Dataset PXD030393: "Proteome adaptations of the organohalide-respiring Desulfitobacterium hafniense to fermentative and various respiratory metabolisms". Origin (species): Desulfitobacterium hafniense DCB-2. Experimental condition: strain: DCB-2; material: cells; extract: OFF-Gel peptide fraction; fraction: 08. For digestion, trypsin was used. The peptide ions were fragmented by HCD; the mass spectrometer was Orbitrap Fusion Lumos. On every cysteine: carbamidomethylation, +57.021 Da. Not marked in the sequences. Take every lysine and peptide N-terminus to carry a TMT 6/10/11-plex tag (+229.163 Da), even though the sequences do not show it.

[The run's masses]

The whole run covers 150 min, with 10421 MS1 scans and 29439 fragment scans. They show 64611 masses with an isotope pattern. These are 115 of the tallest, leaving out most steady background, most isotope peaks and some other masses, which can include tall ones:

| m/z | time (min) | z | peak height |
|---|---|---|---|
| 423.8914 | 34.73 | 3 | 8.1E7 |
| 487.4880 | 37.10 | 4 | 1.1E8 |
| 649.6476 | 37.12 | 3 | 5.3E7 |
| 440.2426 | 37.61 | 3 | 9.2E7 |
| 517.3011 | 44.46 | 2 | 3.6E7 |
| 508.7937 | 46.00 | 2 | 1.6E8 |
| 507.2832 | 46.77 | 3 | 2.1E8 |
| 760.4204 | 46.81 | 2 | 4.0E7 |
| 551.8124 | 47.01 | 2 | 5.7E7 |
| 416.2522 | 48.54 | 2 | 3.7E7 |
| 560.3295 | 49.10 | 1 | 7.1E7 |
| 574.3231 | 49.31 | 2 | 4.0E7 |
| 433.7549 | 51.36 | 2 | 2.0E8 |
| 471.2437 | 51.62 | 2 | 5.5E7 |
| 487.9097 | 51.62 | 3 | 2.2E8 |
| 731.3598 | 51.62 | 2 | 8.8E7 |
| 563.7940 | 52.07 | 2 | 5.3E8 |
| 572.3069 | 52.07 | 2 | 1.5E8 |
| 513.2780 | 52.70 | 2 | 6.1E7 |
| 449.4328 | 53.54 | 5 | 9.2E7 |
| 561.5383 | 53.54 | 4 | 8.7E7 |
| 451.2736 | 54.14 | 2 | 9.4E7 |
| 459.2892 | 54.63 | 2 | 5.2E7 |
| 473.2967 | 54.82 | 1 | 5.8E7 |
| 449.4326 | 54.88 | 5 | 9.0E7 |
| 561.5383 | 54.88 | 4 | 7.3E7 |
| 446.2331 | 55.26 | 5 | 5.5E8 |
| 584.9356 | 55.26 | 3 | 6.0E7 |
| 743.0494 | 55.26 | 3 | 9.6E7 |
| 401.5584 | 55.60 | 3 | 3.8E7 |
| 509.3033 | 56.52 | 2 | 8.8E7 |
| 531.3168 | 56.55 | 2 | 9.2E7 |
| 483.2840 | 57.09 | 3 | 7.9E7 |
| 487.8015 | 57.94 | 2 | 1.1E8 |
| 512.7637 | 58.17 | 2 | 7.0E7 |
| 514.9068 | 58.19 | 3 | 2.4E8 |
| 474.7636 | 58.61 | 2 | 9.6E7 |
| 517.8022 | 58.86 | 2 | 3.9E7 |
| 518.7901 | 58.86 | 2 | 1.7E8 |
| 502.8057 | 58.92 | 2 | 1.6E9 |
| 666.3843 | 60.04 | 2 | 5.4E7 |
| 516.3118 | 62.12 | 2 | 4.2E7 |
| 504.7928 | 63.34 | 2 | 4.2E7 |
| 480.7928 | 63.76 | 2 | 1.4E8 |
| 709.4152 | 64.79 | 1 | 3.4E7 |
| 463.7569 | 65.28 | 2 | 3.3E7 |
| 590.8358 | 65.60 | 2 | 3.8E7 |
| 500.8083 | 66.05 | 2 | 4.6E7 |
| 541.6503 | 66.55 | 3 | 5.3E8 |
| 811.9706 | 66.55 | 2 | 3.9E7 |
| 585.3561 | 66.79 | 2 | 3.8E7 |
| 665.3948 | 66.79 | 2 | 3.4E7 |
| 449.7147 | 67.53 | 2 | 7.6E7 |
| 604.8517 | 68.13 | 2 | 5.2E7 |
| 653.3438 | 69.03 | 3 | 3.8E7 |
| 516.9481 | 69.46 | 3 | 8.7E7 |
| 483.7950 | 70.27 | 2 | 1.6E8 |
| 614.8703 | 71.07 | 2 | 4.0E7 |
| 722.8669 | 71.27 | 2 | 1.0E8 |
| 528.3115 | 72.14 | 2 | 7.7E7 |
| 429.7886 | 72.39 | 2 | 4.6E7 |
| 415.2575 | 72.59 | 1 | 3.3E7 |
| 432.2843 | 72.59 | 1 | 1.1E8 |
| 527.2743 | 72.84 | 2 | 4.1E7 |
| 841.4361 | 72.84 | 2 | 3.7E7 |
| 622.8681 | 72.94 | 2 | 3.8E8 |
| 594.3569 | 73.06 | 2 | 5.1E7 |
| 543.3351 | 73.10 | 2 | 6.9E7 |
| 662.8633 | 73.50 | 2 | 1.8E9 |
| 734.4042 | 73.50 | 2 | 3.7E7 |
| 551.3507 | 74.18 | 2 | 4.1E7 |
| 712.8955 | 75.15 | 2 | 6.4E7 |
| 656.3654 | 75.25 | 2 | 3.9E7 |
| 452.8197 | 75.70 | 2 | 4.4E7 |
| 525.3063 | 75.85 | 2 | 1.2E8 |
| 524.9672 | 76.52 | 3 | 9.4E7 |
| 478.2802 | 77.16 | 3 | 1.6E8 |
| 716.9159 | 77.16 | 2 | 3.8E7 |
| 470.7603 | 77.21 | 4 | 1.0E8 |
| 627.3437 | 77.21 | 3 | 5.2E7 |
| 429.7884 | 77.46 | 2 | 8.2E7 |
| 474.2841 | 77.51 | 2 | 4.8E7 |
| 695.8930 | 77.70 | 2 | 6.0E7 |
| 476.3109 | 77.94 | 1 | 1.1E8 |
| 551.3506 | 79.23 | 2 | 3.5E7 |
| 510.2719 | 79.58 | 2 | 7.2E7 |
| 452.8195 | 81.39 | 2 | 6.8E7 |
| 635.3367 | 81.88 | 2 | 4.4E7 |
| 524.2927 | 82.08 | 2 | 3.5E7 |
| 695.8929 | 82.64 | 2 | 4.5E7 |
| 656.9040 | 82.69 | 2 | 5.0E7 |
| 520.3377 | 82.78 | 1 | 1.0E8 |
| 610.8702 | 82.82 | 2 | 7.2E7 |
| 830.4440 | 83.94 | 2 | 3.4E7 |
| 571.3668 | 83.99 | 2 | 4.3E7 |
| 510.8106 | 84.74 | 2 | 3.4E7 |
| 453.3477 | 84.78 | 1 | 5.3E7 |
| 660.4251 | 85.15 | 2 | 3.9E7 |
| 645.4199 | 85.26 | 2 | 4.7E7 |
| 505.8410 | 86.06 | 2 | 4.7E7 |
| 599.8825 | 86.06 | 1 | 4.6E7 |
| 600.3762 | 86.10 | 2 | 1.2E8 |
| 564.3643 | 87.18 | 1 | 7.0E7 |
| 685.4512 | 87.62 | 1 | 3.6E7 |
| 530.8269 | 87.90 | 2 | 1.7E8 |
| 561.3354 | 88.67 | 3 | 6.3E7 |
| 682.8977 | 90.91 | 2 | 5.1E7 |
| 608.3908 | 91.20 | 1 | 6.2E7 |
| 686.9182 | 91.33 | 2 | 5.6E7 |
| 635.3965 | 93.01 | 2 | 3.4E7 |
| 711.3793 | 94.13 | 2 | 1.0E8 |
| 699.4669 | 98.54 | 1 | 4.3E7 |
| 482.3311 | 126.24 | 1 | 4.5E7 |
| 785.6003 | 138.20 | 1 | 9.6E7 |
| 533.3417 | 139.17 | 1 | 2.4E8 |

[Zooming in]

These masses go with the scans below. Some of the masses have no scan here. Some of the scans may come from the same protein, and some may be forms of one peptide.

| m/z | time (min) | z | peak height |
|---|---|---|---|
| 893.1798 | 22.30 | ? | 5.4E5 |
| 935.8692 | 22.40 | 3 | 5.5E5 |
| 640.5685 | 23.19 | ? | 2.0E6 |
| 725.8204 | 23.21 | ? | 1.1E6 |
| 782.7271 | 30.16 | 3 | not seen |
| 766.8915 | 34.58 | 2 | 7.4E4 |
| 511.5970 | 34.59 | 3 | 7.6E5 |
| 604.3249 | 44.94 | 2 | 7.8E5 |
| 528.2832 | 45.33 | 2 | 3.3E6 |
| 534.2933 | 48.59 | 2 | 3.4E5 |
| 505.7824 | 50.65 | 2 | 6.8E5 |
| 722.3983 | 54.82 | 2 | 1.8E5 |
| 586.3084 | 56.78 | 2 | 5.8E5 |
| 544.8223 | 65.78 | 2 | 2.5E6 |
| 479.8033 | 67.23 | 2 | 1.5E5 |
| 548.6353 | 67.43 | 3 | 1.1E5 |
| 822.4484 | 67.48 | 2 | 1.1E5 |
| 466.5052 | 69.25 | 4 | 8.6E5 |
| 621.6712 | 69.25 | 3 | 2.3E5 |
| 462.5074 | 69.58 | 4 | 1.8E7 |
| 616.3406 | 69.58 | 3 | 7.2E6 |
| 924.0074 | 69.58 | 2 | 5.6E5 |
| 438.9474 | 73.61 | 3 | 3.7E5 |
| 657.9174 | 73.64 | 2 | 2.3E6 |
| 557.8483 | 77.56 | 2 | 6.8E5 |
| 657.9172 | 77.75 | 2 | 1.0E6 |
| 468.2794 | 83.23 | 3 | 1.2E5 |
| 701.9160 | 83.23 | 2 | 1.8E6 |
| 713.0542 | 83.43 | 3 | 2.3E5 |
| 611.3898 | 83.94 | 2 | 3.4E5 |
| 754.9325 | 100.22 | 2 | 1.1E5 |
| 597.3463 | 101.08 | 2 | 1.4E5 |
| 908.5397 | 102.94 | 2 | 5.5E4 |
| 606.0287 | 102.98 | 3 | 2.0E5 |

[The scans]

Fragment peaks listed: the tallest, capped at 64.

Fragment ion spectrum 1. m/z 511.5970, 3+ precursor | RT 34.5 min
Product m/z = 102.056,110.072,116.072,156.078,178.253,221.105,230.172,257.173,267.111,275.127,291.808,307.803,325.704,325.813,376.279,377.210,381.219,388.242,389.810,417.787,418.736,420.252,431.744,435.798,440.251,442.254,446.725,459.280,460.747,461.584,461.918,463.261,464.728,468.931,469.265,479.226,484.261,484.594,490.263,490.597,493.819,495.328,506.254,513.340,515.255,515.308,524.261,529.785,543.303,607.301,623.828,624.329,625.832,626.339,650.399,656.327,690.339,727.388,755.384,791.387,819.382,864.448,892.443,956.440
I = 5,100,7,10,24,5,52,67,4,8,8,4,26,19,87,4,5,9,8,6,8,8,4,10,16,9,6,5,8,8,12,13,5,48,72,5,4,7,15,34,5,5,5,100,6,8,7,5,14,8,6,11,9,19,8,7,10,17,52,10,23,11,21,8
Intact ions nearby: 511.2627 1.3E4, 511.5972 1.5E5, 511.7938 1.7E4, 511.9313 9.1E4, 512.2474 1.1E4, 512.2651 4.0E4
Proposed peptides:
1. M[+15.9949]ETM[+15.9949]EHHK	0.99
From: Abortive infection protein (Dhaf_3241, B8G1K7)
Identified fragments: 513.34 [y2] | 110.07 [imm H] | 376.28 [y1] | 257.17 [y2^2] | 230.17 [intact tag] | 325.70 [y3^2] | 819.38 [b5-64] | 490.26 [precursor-64^3] | 543.30 [b3-64] | 690.34 [b4-64] | 442.25 [b2-64] | 650.40 [y3] | 956.44 [b6-64] | 607.30 [b3] | 506.25 [b2] | 102.06 [imm E] | 495.33 [y2-18] | 381.22 [y4-18^2] | 377.21 [b1]

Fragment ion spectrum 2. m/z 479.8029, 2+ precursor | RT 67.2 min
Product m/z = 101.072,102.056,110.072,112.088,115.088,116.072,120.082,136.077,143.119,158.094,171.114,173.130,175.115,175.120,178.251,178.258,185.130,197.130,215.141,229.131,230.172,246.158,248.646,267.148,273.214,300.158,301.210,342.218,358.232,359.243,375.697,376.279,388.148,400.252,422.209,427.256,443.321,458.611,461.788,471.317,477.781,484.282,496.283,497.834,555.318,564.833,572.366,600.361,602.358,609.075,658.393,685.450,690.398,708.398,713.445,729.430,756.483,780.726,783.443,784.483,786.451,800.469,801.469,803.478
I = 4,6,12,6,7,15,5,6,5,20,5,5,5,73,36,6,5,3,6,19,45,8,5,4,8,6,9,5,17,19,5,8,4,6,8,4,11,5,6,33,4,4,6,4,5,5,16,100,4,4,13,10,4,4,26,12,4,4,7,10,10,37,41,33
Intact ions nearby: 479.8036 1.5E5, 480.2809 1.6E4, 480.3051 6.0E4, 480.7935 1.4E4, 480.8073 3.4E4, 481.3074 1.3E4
Proposed peptides:
1. AGLEIAR	0.98
From: DNA-directed DNA polymerase (Dhaf_0061, B8FY25)
Identified fragments: 600.36 [b4] | 175.12 [y1] | 230.17 [intact tag] | 471.32 [b3] | 713.45 [b5] | 158.09 [y1-17] | 229.13 [y2-17] | 359.24 [y3] | 358.23 [b2] | 572.37 [a4] | 658.39 [y6] | 443.32 [a3] | 784.48 [b6] | 685.45 [a5] | 301.21 [b1] | 246.16 [y2] | 273.21 [a1] | 112.09 [imm R-17] | 300.16 [int(GLE)] | 102.06 [imm E] | 171.11 [int(GL)] | 185.13 [int(IA)] | 143.12 [int(GL-28)] | 342.22 [y3-17] | 427.26 [int(LEIA)] | 756.48 [a6]

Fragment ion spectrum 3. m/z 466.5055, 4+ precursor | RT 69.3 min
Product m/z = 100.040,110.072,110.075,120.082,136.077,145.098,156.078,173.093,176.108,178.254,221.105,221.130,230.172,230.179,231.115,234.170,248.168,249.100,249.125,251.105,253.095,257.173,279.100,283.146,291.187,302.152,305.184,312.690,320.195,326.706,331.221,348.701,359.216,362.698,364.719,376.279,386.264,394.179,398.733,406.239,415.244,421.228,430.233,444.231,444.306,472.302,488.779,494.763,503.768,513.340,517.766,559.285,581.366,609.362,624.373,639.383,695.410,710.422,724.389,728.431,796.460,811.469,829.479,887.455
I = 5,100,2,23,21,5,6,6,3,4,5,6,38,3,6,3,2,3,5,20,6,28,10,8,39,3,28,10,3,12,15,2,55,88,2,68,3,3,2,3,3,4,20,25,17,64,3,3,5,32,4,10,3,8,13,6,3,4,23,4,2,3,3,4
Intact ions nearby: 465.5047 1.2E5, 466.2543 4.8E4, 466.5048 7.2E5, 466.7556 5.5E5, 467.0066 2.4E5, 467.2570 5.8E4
Proposed peptides: unknown

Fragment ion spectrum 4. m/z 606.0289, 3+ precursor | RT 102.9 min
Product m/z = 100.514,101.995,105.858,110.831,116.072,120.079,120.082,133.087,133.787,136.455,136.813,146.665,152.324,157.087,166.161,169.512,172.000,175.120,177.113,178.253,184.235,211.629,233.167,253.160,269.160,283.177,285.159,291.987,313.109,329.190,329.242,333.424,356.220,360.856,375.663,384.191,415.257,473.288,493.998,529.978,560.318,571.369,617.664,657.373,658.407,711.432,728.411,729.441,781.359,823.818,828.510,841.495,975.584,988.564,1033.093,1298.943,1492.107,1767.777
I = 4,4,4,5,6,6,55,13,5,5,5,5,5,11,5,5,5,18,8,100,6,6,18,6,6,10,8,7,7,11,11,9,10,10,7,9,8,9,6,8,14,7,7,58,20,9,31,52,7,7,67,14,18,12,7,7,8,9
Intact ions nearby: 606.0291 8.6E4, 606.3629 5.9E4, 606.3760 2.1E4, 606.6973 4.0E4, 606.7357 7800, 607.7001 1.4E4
Proposed peptides:
1. VLESAVFIAPSGAAVR	0.99
From: Methyl-accepting chemotaxis sensory transducer (Dhaf_3136, B8G098)
Identified fragments: 828.51 [b6] | 657.37 [y7] | 120.08 [imm F] | 729.44 [b5] | 728.41 [y8] | 658.41 [b4] | 175.12 [y1] | 975.58 [b7] | 841.50 [y9] | 560.32 [y6] | 988.56 [y10] | 329.19 [y7^2] | 329.24 [b1] | 473.29 [y5] | 384.19 [int(PSGAA)] | 711.43 [b5-18] | 571.37 [b3]

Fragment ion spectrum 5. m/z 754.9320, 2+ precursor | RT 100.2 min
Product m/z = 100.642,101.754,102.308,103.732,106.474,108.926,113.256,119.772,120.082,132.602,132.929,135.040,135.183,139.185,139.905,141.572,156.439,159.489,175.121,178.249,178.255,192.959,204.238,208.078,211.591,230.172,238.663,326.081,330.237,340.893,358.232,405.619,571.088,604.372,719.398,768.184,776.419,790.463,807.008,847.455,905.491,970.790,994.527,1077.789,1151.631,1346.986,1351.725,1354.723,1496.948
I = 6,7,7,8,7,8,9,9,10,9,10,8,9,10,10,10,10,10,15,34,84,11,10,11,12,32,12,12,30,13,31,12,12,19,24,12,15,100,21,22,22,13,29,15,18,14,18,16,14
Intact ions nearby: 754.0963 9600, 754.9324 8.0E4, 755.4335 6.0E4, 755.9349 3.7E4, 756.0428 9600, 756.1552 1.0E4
Proposed peptides:
1. QFVN[+0.9840]GAFLNIR	0.99
From: CRISPR-associated endonuclease Cas1 (cas1, Q24TT9)
Identified fragments: 790.46 [y7] | 230.17 [intact tag] | 358.23 [b1] | 330.24 [a1] | 994.53 [b7] | 719.40 [b4] | 905.49 [y8] | 847.46 [b6] | 604.37 [b3] | 1151.63 [y10] | 175.12 [y1] | 776.42 [b5] | 120.08 [imm F]

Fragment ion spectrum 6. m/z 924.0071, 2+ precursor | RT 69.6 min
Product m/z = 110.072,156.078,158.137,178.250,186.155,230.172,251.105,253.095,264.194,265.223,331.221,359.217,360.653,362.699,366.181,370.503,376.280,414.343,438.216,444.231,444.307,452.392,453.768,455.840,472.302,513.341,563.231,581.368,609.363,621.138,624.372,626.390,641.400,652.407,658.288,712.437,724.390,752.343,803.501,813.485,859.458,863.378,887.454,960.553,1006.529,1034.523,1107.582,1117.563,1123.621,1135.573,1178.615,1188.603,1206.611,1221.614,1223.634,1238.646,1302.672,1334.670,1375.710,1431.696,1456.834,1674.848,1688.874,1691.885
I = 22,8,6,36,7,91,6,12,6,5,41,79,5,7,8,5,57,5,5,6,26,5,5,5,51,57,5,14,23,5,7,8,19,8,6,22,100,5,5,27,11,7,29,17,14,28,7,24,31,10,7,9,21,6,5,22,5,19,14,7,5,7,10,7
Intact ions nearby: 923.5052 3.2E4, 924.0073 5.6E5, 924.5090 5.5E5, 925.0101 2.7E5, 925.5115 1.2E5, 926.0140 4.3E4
Proposed peptides:
1. ELHDYFTAQHK	0.99
From: C_GCAxxG_C_C family protein (Dhaf_1199, B8G142)
Identified fragments: 724.39 [b4] | 230.17 [intact tag] | 359.22 [b1] | 513.34 [y2] | 376.28 [y1] | 472.30 [b2] | 331.22 [a1] | 1123.62 [y7] | 887.45 [b5] | 1034.52 [b6] | 813.49 [y5] | 444.31 [a2] | 1117.56 [b7-18] | 609.36 [b3] | 712.44 [y4] | 1238.65 [y8] | 110.07 [imm H] | 1206.61 [b8] | 641.40 [y3] | 1334.67 [b9] | 960.55 [y6] | 581.37 [a3] | 1375.71 [y9] | 1006.53 [a6] | 253.10 [int(HD)] | 859.46 [a5] | 1135.57 [b7] | 1188.60 [b8-18] | 366.18 [int(LHD)] | 624.37 [y3-17] | 1178.62 [a8] | 1107.58 [a7] | 444.23 [b5^2] | 1221.61 [y8-17] | 563.23 [int(HDYF)] | 438.22 [int(TAQH)]

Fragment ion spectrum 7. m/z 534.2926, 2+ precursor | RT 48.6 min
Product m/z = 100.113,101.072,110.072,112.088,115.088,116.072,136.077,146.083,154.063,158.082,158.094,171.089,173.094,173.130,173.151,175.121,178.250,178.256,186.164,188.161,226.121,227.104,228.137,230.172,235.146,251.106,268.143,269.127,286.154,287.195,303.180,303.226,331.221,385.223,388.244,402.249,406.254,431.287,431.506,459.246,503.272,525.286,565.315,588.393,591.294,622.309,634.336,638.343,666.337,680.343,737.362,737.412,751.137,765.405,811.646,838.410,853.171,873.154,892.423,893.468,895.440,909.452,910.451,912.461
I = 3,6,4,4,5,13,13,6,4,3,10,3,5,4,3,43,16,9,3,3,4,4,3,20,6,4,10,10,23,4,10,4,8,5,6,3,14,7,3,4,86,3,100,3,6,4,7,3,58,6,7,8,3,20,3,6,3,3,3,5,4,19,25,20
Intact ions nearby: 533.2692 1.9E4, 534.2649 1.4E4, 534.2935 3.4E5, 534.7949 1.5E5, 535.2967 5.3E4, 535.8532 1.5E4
Proposed peptides:
1. TGN[+0.9840]YVQR	0.99
From: Elongation factor P (efp, Q24UX6)
Identified fragments: 565.32 [y4] | 503.27 [b3] | 666.34 [b4] | 175.12 [y1] | 286.15 [y2-17] | 765.41 [b5] | 230.17 [intact tag] | 136.08 [imm Y] | 158.09 [y1-17] | 303.18 [y2] | 737.41 [a5] | 331.22 [b1] | 737.36 [y6] | 680.34 [y5] | 388.24 [b2] | 101.07 [imm Q] | 893.47 [b6] | 385.22 [y3-17] | 303.23 [a1] | 112.09 [imm R-17] | 525.29 [precursor-18^2] | 402.25 [y3] | 638.34 [a4] | 228.14 [int(VQ)]

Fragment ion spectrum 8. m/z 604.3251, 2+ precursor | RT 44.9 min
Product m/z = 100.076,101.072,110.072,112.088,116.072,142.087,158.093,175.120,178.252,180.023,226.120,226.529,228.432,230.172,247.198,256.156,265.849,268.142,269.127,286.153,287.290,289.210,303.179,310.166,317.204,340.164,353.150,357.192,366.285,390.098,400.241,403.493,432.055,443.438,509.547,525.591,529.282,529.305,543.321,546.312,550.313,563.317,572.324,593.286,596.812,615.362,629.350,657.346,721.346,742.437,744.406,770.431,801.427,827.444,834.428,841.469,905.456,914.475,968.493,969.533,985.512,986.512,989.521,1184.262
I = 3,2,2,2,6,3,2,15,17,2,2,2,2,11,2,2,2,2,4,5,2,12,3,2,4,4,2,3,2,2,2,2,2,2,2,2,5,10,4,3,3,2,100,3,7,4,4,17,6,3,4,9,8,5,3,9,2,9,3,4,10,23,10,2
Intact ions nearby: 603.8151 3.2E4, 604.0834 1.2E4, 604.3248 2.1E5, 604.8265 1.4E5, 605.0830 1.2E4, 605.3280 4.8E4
Proposed peptides:
1. SM[+15.9949]EQIAQR	0.99
From: GCN5-related N-acetyltransferase (Dhaf_3245, B8G1L1)
Identified fragments: 572.32 [precursor-64^2] | 657.35 [b4-64] | 175.12 [y1] | 289.21 [a1] | 230.17 [intact tag] | 770.43 [b5-64] | 841.47 [b6-64] | 721.35 [b4] | 827.44 [y7-64] | 529.28 [b3-64] | 286.15 [y2-17] | 317.20 [b1] | 615.36 [y5] | 744.41 [y6] | 969.53 [b7-64] | 834.43 [b5] | 303.18 [y2] | 593.29 [b3] | 357.19 [y3-17] | 400.24 [b2-64] | 158.09 [y1-17] | 101.07 [imm Q] | 112.09 [imm R-17]

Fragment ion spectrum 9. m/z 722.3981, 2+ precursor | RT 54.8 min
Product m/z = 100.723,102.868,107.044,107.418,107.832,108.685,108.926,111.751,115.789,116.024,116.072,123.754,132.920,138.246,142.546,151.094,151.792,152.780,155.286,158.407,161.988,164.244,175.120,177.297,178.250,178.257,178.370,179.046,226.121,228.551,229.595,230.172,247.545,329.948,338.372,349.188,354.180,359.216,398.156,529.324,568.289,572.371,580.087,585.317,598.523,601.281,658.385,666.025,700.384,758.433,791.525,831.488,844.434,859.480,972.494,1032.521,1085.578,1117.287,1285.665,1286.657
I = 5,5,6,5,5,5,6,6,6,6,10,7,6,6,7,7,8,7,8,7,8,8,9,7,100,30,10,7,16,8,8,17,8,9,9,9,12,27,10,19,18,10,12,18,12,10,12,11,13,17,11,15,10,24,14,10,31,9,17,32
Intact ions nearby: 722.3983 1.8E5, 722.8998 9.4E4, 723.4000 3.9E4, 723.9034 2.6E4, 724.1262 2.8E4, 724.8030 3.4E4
Proposed peptides:
1. ELGATGTPQQGR	0.99
From: Molybdopterin oxidoreductase (Dhaf_4570, B8FWS3)
Identified fragments: 1085.58 [y11] | 359.22 [b1] | 859.48 [b7] | 529.32 [b3] | 568.29 [y5-17] | 585.32 [y5] | 230.17 [intact tag] | 758.43 [b6] | 831.49 [a7] | 972.49 [y10] | 354.18 [int(PQQ)] | 844.43 [y8] | 175.12 [y1]

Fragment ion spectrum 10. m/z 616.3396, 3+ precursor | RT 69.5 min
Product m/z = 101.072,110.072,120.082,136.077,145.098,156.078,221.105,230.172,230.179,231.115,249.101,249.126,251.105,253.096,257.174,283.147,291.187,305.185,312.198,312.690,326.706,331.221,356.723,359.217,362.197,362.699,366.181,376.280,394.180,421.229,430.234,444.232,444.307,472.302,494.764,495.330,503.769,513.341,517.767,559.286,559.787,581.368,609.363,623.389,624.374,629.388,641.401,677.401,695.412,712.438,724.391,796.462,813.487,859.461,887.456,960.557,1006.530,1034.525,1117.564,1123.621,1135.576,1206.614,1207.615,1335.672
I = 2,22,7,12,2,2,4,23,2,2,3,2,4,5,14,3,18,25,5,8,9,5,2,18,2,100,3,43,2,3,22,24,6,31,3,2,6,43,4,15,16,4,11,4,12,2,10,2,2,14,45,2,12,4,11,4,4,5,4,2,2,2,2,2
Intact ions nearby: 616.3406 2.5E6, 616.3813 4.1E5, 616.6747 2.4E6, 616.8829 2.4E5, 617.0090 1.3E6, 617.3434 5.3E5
Same neutral mass as scan 6, at another charge and at about the same time. Shared peaks include that scan's b8, y1, y2, y3, y4, y5, y6 and y7.
Proposed peptides:
1. ELHDYFTAQHK	0.99
From: C_GCAxxG_C_C family protein (Dhaf_1199, B8G142)
Identified fragments: 362.70 [b4^2] | 724.39 [b4] | 376.28 [y1] | 513.34 [y2] | 472.30 [b2] | 305.19 [b3^2] | 444.23 [b5^2] | 230.17 [intact tag] | 110.07 [imm H] | 359.22 [b1] | 559.79 [b7-18^2 isotope] | 559.29 [b7-18^2] | 712.44 [y4] | 257.17 [y2^2] | 624.37 [y3-17] | 813.49 [y5] | 136.08 [imm Y] | 609.36 [b3] | 887.46 [b5] | 641.40 [y3] | 312.69 [y3-17^2] | 120.08 [imm F] | 444.31 [a2] | 1034.53 [b6] | 253.10 [int(HD)] | 331.22 [a1] | 960.56 [y6] | 623.39 [y3-18] | 517.77 [b6^2] | 859.46 [a5] | 581.37 [a3] | 1117.56 [b7-18] | 1006.53 [a6] | 366.18 [int(LHD)] | 796.46 [y5-17] | 356.72 [y4^2] | 695.41 [y4-17] | 1135.58 [b7] | 231.12 [int(FT-18)] | 1207.62 [b8 isotope] | 101.07 [imm Q] | 1206.61 [b8] | 495.33 [y2-18] | 249.13 [int(FT)] | 1123.62 [y7]

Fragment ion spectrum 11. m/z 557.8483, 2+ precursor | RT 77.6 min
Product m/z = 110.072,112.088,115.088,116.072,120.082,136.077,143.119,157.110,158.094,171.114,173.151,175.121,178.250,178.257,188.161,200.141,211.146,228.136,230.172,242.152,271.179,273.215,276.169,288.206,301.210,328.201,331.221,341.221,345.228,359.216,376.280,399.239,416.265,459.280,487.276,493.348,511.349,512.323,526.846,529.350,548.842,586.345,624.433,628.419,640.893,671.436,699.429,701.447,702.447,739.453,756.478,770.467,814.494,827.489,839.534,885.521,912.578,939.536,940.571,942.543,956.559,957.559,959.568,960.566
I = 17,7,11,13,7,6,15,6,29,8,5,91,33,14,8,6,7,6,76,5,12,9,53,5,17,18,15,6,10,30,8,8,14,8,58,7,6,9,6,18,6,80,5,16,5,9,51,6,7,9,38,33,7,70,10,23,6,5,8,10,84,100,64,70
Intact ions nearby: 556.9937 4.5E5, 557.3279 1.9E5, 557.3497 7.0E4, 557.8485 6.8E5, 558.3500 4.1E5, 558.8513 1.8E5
Proposed peptides:
1. EQVLAGLR	0.99
From: Cell shape-determining protein MreC (Dhaf_4350, B8FVF3)
Identified fragments: 175.12 [y1] | 586.35 [b3] | 230.17 [intact tag] | 827.49 [b6] | 487.28 [b2] | 699.43 [b4] | 756.48 [y7] | 770.47 [b5] | 359.22 [b1] | 158.09 [y1-17] | 529.35 [y5] | 328.20 [y3-17] | 628.42 [y6] | 331.22 [a1] | 143.12 [int(GL-28)] | 416.27 [y4] | 271.18 [y2-17] | 345.23 [y3] | 671.44 [a4] | 739.45 [y7-17] | 512.32 [y5-17] | 940.57 [b7] | 171.11 [int(GL)] | 459.28 [a2] | 399.24 [y4-17] | 112.09 [imm R-17] | 200.14 [int(QV-28)] | 341.22 [int(QVL)] | 228.14 [int(QV)] | 912.58 [a7] | 548.84 [precursor-18^2] | 157.11 [y1-18] | 242.15 [int(LAG)] | 288.21 [y2]

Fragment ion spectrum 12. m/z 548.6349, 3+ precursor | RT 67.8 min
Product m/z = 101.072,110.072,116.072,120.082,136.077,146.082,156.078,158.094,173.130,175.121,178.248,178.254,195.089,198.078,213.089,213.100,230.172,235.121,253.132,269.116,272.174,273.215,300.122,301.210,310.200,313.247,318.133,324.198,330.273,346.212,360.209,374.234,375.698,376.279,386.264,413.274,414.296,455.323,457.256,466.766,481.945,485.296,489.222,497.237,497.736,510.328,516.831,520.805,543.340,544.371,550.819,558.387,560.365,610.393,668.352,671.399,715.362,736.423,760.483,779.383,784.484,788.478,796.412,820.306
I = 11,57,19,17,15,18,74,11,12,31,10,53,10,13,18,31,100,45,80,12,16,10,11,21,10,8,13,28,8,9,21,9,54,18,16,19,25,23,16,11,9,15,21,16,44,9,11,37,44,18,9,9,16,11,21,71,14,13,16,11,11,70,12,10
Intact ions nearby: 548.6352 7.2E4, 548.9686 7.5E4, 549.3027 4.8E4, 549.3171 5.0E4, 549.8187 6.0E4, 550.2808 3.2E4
Proposed peptides:
1. AIEQIQM[+15.9949]QANPR	0.99
From: DNA-directed DNA polymerase (Dhaf_0061, B8FY25)
Identified fragments: 230.17 [intact tag] | 671.40 [b4] | 543.34 [b3] | 175.12 [y1] | 414.30 [b2] | 668.35 [y6-64] | 301.21 [b1] | 457.26 [y4] | 272.17 [y2] | 796.41 [y7-64] | 101.07 [imm Q] | 158.09 [y1-17] | 784.48 [b5] | 273.22 [a1]

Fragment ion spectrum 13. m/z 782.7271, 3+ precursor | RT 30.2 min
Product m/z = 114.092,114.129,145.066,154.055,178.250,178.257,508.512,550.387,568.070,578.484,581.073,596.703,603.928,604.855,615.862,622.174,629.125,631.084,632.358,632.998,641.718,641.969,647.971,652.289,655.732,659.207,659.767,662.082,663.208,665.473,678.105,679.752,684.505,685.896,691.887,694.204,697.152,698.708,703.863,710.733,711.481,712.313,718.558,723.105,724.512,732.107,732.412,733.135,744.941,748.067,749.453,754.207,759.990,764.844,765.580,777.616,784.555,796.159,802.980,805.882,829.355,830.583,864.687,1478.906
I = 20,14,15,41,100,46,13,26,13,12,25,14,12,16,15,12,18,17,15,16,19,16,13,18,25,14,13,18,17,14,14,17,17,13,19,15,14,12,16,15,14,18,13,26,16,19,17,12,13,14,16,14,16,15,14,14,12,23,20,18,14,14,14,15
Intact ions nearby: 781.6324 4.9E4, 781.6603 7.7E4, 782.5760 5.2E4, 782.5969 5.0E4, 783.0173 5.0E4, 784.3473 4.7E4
Proposed peptides: unassigned

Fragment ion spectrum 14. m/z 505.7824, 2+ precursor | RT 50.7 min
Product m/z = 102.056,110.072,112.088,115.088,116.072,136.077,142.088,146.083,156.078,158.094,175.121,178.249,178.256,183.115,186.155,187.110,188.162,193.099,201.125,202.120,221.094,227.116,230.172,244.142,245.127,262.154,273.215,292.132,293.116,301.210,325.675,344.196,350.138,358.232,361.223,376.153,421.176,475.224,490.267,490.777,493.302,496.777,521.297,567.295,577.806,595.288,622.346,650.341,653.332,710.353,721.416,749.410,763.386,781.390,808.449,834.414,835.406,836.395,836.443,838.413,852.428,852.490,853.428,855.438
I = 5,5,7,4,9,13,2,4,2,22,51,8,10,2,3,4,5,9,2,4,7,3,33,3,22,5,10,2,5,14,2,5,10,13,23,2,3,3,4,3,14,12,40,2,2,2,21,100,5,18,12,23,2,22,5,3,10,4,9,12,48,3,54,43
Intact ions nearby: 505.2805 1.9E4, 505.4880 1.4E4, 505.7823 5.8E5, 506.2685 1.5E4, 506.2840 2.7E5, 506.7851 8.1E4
Proposed peptides:
1. AGYEVSR	0.99
From: Arginine--tRNA ligase (argS, B8FZ89)
Identified fragments: 650.34 [b4] | 175.12 [y1] | 521.30 [b3] | 230.17 [intact tag] | 749.41 [b5] | 361.22 [y3] | 158.09 [y1-17] | 245.13 [y2-17] | 622.35 [a4] | 710.35 [y6] | 493.30 [a3] | 301.21 [b1] | 136.08 [imm Y] | 358.23 [b2] | 496.78 [precursor-18^2] | 721.42 [a5] | 273.22 [a1] | 350.14 [int(GYE)] | 836.44 [b6] | 193.10 [int(GY-28)] | 112.09 [imm R-17] | 221.09 [int(GY)] | 102.06 [imm E] | 344.20 [y3-17] | 653.33 [y5] | 293.12 [int(YE)] | 808.45 [a6] | 262.15 [y2] | 187.11 [int(VS)] | 490.27 [y4] | 244.14 [y2-18]

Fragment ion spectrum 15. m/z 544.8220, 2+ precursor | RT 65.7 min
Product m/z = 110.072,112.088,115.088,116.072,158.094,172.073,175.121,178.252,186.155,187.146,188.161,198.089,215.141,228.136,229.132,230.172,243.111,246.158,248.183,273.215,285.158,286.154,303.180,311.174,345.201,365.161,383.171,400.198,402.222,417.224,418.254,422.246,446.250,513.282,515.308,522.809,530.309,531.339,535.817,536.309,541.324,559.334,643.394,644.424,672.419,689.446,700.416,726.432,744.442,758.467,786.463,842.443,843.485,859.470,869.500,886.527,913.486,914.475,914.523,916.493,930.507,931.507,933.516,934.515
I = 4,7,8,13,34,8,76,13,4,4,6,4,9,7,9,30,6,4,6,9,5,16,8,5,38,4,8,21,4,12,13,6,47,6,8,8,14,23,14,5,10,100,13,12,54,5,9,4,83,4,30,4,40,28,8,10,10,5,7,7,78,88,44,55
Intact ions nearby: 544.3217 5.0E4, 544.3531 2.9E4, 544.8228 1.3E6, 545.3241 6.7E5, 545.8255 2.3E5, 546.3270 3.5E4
Proposed peptides:
1. DTLLNGAR	0.98
From: 3-methyl-2-oxobutanoate hydroxymethyltransferase (panB, B8G1S3)
Identified fragments: 559.33 [b3] | 744.44 [y7] | 175.12 [y1] | 672.42 [b4] | 446.25 [b2] | 843.49 [b6] | 345.20 [b1] | 158.09 [y1-17] | 786.46 [b5] | 230.17 [intact tag] | 531.34 [a3] | 400.20 [y4-17] | 286.15 [y3-17] | 535.82 [precursor-18^2] | 530.31 [y5] | 418.25 [a2] | 643.39 [y6] | 644.42 [a4] | 417.22 [y4] | 886.53 [a7] | 541.32 [b3-18] | 229.13 [y2-17] | 215.14 [int(TL)] | 303.18 [y3] | 172.07 [int(NG)] | 112.09 [imm R-17] | 914.52 [b7] | 228.14 [int(LN)] | 243.11 [int(NGA)] | 513.28 [y5-17] | 536.31 [precursor-17^2] | 285.16 [int(LNG)] | 726.43 [y7-18] | 187.15 [int(TL-28)] | 246.16 [y2] | 758.47 [a5]

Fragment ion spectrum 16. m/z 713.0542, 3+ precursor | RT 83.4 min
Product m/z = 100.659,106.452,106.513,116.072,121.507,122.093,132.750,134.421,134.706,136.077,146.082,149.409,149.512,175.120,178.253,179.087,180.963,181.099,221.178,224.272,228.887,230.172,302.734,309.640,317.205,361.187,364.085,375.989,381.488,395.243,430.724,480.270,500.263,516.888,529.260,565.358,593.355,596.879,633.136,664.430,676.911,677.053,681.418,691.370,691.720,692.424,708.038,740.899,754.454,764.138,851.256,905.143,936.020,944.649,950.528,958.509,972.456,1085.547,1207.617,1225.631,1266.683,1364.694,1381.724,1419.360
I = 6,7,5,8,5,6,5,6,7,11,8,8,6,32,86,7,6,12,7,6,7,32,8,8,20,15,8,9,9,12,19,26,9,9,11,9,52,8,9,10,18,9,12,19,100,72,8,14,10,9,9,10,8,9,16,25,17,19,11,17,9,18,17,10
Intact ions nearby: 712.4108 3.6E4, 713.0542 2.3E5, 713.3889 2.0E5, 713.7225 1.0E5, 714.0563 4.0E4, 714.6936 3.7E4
Proposed peptides:
1. SYLVPM[+15.9949]VIEQTNRGER	0.90
From: ATP-dependent Clp protease proteolytic subunit 2 (clpP2, Q24S49)
Identified fragments: 691.72 [precursor-64^3] | 692.42 [b4] | 593.36 [b3] | 230.17 [intact tag] | 175.12 [y1] | 480.27 [b2] | 317.21 [b1] | 1085.55 [y9-17] | 430.72 [y7^2] | 1381.72 [y12-64] | 972.46 [y8-17] | 361.19 [y3] | 181.10 [y3^2] | 136.08 [imm Y] | 664.43 [a4] | 565.36 [a3] | 500.26 [y4-17]

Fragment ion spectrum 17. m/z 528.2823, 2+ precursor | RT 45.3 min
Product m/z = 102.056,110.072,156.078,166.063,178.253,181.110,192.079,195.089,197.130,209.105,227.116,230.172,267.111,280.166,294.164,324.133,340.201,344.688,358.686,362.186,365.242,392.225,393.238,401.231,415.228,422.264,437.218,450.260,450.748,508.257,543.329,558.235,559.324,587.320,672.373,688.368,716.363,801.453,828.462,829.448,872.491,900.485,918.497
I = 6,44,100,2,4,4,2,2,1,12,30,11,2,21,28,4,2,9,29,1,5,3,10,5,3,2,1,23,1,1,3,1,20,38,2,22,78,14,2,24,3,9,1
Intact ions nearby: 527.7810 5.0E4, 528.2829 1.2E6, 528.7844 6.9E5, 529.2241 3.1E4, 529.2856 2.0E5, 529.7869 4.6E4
Proposed peptides:
1. YGHEIAH	0.98
From: Radical SAM domain protein (Dhaf_4178, B8FTU4)
Identified fragments: 156.08 [y1] | 716.36 [b4] | 110.07 [imm H] | 587.32 [b3] | 227.12 [y2] | 358.69 [b4^2] | 829.45 [b5] | 450.26 [b2] | 688.37 [a4] | 559.32 [a3] | 801.45 [a5] | 209.11 [y2-18] | 230.17 [intact tag] | 393.24 [b1] | 900.49 [b6] | 102.06 [imm E] | 365.24 [a1] | 324.13 [int(GHE)] | 872.49 [a6] | 415.23 [b5^2] | 195.09 [int(GH)] | 340.20 [y3] | 422.26 [a2] | 267.11 [int(HE)] | 450.75 [b6^2] | 437.22 [int(GHEI)]

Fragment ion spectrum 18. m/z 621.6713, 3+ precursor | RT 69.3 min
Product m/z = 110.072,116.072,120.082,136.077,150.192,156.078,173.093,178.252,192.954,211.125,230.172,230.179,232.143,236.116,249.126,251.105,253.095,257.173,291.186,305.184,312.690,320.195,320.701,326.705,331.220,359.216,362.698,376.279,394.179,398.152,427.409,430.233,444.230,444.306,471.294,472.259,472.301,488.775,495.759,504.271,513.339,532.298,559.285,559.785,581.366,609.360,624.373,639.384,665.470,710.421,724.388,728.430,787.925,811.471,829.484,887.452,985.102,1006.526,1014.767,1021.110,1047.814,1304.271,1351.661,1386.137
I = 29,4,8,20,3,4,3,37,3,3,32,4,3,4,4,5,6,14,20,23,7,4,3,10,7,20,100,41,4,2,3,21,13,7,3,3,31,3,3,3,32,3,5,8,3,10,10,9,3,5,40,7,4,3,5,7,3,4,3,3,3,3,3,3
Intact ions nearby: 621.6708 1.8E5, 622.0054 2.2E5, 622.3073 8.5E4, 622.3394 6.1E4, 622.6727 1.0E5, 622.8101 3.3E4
Proposed peptides: no peptide assigned

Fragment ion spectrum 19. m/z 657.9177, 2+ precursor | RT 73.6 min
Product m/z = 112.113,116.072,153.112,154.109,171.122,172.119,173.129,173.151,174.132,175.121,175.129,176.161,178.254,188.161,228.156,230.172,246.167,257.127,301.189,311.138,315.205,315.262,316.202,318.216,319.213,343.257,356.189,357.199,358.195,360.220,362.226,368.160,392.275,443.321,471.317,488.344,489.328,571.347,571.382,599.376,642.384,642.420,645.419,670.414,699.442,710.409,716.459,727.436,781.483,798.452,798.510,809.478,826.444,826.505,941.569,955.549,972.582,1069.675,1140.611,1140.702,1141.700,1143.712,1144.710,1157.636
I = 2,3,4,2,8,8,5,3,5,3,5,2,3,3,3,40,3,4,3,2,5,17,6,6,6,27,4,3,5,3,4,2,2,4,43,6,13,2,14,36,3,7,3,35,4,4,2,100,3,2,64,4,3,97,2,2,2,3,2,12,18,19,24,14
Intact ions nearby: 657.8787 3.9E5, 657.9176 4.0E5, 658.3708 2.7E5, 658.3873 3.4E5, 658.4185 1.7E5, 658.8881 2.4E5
Proposed peptides:
1. LQQAGVP[+15.9949]K	0.90
From: Small ribosomal subunit protein uS3 (rpsC, B8G1X2)
Identified fragments: 727.44 [b5] | 826.51 [b6] | 798.51 [a6] | 471.32 [b2] | 230.17 [intact tag] | 599.38 [b3] | 670.41 [b4] | 343.26 [b1] | 315.26 [a1] | 571.38 [a3] | 489.33 [y2] | 642.42 [a4] | 443.32 [a2] | 809.48 [b6-17] | 257.13 [int(QQ)] | 699.44 [a5] | 710.41 [b5-17] | 645.42 [y4] | 955.55 [y7-17] | 716.46 [y5] | 972.58 [y7]

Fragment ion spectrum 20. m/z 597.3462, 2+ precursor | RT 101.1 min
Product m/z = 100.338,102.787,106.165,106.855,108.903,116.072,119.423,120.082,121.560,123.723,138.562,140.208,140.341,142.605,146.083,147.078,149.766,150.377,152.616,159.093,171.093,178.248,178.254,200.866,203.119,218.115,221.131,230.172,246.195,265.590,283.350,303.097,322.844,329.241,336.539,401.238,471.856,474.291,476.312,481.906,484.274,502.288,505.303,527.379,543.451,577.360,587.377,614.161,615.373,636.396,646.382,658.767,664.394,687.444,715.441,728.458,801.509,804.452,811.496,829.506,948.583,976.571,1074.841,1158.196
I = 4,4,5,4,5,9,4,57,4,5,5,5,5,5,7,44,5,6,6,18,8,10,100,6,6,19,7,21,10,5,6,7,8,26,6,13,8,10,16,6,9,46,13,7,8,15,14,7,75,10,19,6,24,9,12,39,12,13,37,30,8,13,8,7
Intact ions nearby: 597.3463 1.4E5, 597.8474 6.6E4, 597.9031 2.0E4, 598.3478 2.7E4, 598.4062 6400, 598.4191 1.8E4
Proposed peptides:
1. GNTLLTFAQ	0.99
From: Cof-like hydrolase (Dhaf_4730, B8FYX3)
Identified fragments: 615.37 [b4] | 120.08 [imm F] | 502.29 [b3] | 147.08 [y1] | 728.46 [b5] | 811.50 [b6-18] | 829.51 [b6] | 230.17 [intact tag] | 218.12 [y2] | 587.38 [a4] | 976.57 [b7] | 401.24 [b2] | 801.51 [a6] | 474.29 [a3] | 484.27 [b3-18] | 948.58 [a7]

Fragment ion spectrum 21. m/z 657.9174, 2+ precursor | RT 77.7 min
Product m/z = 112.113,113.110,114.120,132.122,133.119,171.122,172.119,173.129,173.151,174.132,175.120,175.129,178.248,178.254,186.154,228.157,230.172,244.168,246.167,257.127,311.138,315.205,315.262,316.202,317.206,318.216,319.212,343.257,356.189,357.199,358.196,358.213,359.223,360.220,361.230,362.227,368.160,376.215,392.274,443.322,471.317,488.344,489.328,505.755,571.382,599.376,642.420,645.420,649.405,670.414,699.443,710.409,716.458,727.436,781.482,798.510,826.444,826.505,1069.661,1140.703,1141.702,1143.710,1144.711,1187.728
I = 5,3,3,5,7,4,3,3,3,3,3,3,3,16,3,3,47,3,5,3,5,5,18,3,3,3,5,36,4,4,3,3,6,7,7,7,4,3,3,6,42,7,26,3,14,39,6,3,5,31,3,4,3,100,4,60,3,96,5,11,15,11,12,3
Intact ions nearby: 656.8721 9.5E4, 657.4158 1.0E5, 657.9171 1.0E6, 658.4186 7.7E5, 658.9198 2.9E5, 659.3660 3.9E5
Same precursor as scan 19, but 4 min later. Shared peaks include scan 19's b2, b3, b4, b5, b6, y2, y4 and y5.
Proposed peptides:
1. LQQAGVP[+15.9949]K	0.90
From: Small ribosomal subunit protein uS3 (rpsC, B8G1X2)
Identified fragments: 727.44 [b5] | 826.51 [b6] | 798.51 [a6] | 230.17 [intact tag] | 471.32 [b2] | 599.38 [b3] | 343.26 [b1] | 670.41 [b4] | 489.33 [y2] | 315.26 [a1] | 571.38 [a3] | 443.32 [a2] | 642.42 [a4] | 649.41 [precursor-17^2] | 710.41 [b5-17] | 645.42 [y4] | 716.46 [y5] | 257.13 [int(QQ)] | 699.44 [a5]

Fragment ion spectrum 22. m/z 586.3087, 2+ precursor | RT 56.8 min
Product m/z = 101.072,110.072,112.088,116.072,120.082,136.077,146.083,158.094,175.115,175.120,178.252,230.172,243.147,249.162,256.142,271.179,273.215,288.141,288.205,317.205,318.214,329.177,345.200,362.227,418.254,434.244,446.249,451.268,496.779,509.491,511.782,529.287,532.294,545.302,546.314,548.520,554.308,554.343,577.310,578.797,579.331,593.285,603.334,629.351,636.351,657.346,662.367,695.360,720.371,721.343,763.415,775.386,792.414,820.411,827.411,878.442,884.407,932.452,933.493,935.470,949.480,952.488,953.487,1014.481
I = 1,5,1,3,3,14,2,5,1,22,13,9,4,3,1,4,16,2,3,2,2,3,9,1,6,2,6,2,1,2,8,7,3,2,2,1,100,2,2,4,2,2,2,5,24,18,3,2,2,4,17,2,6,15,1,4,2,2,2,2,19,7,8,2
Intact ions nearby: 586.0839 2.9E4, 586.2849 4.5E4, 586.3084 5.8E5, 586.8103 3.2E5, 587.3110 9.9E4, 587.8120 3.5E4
Proposed peptides:
1. DTM[+15.9949]QYIR	0.99
From: ATP-dependent Clp protease proteolytic subunit 2 (clpP2, Q24S49)
Identified fragments: 554.31 [precursor-64^2] | 175.12 [y1] | 657.35 [b4-64] | 763.42 [y6-64] | 820.41 [b5-64] | 136.08 [imm Y] | 230.17 [intact tag] | 345.20 [b1] | 529.29 [b3-64] | 446.25 [b2] | 418.25 [a2] | 158.09 [y1-17] | 721.34 [b4] | 271.18 [y2-17] | 288.21 [y2] | 662.37 [y5-64] | 434.24 [y3-17] | 884.41 [b5] | 593.29 [b3] | 933.49 [b6-64] | 317.21 [a1] | 451.27 [y3] | 579.33 [y4] | 827.41 [y6] | 112.09 [imm R-17] | 101.07 [imm Q]

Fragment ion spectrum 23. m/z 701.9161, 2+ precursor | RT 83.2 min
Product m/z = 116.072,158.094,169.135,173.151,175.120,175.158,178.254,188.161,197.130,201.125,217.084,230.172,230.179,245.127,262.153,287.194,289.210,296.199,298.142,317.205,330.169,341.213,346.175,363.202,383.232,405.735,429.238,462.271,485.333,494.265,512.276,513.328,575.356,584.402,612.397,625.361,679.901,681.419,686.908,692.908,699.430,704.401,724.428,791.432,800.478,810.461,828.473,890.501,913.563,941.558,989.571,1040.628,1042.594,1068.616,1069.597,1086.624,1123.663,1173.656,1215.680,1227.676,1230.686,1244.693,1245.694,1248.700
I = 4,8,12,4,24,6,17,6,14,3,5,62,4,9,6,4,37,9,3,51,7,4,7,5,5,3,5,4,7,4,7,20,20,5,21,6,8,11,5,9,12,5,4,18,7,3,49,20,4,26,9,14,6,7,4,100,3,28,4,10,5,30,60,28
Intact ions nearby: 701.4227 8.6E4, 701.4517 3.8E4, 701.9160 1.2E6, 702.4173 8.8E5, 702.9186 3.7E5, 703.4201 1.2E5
Proposed peptides:
1. SPVVSELVTSR	0.99
From: Methyl-accepting chemotaxis sensory transducer (Dhaf_3136, B8G098)
Identified fragments: 1086.62 [y10] | 230.17 [intact tag] | 317.21 [b1] | 828.47 [b6] | 289.21 [a1] | 941.56 [b7] | 175.12 [y1] | 612.40 [b4] | 890.50 [y8] | 513.33 [b3] | 575.36 [y5] | 791.43 [y7] | 1040.63 [b8] | 197.13 [int(PV)] | 169.14 [int(PV-28)] | 699.43 [b5] | 681.42 [b5-18] | 692.91 [precursor-18^2] | 245.13 [y2-17] | 296.20 [int(PVV)] | 989.57 [y9] | 158.09 [y1-17] | 485.33 [a3] | 512.28 [int(PVVSE)] | 346.18 [y3-17] | 800.48 [a6] | 1068.62 [y10-18] | 330.17 [int(SEL)] | 625.36 [int(PVVSEL)] | 262.15 [y2] | 363.20 [y3] | 217.08 [int(SE)] | 704.40 [y6] | 383.23 [int(PVVS)] | 584.40 [a4] | 429.24 [int(VSEL)] | 462.27 [y4] | 913.56 [a7] | 1069.60 [y10-17] | 810.46 [b6-18] | 1123.66 [b9-18] | 201.13 [int(VT)]

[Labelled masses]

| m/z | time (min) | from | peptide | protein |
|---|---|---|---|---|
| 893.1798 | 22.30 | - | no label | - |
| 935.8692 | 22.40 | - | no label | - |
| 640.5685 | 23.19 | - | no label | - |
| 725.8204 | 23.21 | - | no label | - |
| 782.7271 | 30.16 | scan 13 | no label | - |
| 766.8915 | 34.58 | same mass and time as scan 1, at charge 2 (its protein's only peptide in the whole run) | M[+15.9949]ETM[+15.9949]EHHK | Abortive infection protein (B8G1K7) (rests on one peptide) |
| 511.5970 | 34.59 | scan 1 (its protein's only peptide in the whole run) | M[+15.9949]ETM[+15.9949]EHHK | Abortive infection protein (B8G1K7) (rests on one peptide) |
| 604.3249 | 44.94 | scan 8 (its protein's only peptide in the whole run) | SM[+15.9949]EQIAQR | GCN5-related N-acetyltransferase (B8G1L1) (rests on one peptide) |
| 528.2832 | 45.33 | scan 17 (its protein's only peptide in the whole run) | YGHEIAH | Radical SAM domain protein (B8FTU4) (rests on one peptide) |
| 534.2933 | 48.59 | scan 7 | TGN[+0.9840]YVQR | efp |
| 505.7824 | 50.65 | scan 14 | AGYEVSR | argS |
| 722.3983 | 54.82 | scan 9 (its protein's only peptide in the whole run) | ELGATGTPQQGR | Molybdopterin oxidoreductase (B8FWS3) (rests on one peptide) |
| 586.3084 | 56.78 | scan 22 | DTM[+15.9949]QYIR | clpP2 |
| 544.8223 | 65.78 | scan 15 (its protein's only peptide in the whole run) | DTLLNGAR | panB (rests on one peptide) |
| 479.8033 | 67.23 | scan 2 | AGLEIAR | DNA-directed DNA polymerase (B8FY25) |
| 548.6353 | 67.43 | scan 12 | AIEQIQM[+15.9949]QANPR | DNA-directed DNA polymerase (B8FY25) |
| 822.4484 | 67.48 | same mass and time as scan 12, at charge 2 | AIEQIQM[+15.9949]QANPR | DNA-directed DNA polymerase (B8FY25) |
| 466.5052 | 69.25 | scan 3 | no label | - |
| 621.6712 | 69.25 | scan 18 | no label | - |
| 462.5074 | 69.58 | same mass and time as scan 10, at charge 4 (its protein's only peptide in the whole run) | ELHDYFTAQHK | C_GCAxxG_C_C family protein (B8G142) (rests on one peptide) |
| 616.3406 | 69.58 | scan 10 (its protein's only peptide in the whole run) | ELHDYFTAQHK | C_GCAxxG_C_C family protein (B8G142) (rests on one peptide) |
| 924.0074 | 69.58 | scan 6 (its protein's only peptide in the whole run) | ELHDYFTAQHK | C_GCAxxG_C_C family protein (B8G142) (rests on one peptide) |
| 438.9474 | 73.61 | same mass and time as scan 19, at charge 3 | LQQAGVP[+15.9949]K | rpsC |
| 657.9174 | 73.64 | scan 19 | LQQAGVP[+15.9949]K | rpsC |
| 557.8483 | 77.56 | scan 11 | EQVLAGLR | Cell shape-determining protein MreC (B8FVF3) |
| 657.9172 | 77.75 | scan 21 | LQQAGVP[+15.9949]K | rpsC |
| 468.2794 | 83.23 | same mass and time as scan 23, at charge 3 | SPVVSELVTSR | Methyl-accepting chemotaxis sensory transducer (B8G098) |
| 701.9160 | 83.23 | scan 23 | SPVVSELVTSR | Methyl-accepting chemotaxis sensory transducer (B8G098) |
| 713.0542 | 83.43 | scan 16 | SYLVPM[+15.9949]VIEQTNRGER | clpP2 |
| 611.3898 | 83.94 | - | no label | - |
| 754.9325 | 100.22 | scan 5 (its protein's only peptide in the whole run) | QFVN[+0.9840]GAFLNIR | cas1 (rests on one peptide) |
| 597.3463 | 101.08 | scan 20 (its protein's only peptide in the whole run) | GNTLLTFAQ | Cof-like hydrolase (B8FYX3) (rests on one peptide) |
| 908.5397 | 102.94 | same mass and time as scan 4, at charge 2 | VLESAVFIAPSGAAVR | Methyl-accepting chemotaxis sensory transducer (B8G098) |
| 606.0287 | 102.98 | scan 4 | VLESAVFIAPSGAAVR | Methyl-accepting chemotaxis sensory transducer (B8G098) |

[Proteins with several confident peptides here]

- Scans 2 and 12: 2 peptides of DNA-directed DNA polymerase (Dhaf_0061, B8FY25). These scans cover residues 34-40 and 259-270 of its 282 residues.
- Scans 4 and 23: 2 peptides of Methyl-accepting chemotaxis sensory transducer (Dhaf_3136, B8G098). These scans cover residues 99-114 and 136-146 of its 678 residues.
- Scans 16 and 22: 2 peptides of ATP-dependent Clp protease proteolytic subunit 2 (clpP2, Q24S49). These scans cover residues 2-17 and 80-86 of its 202 residues.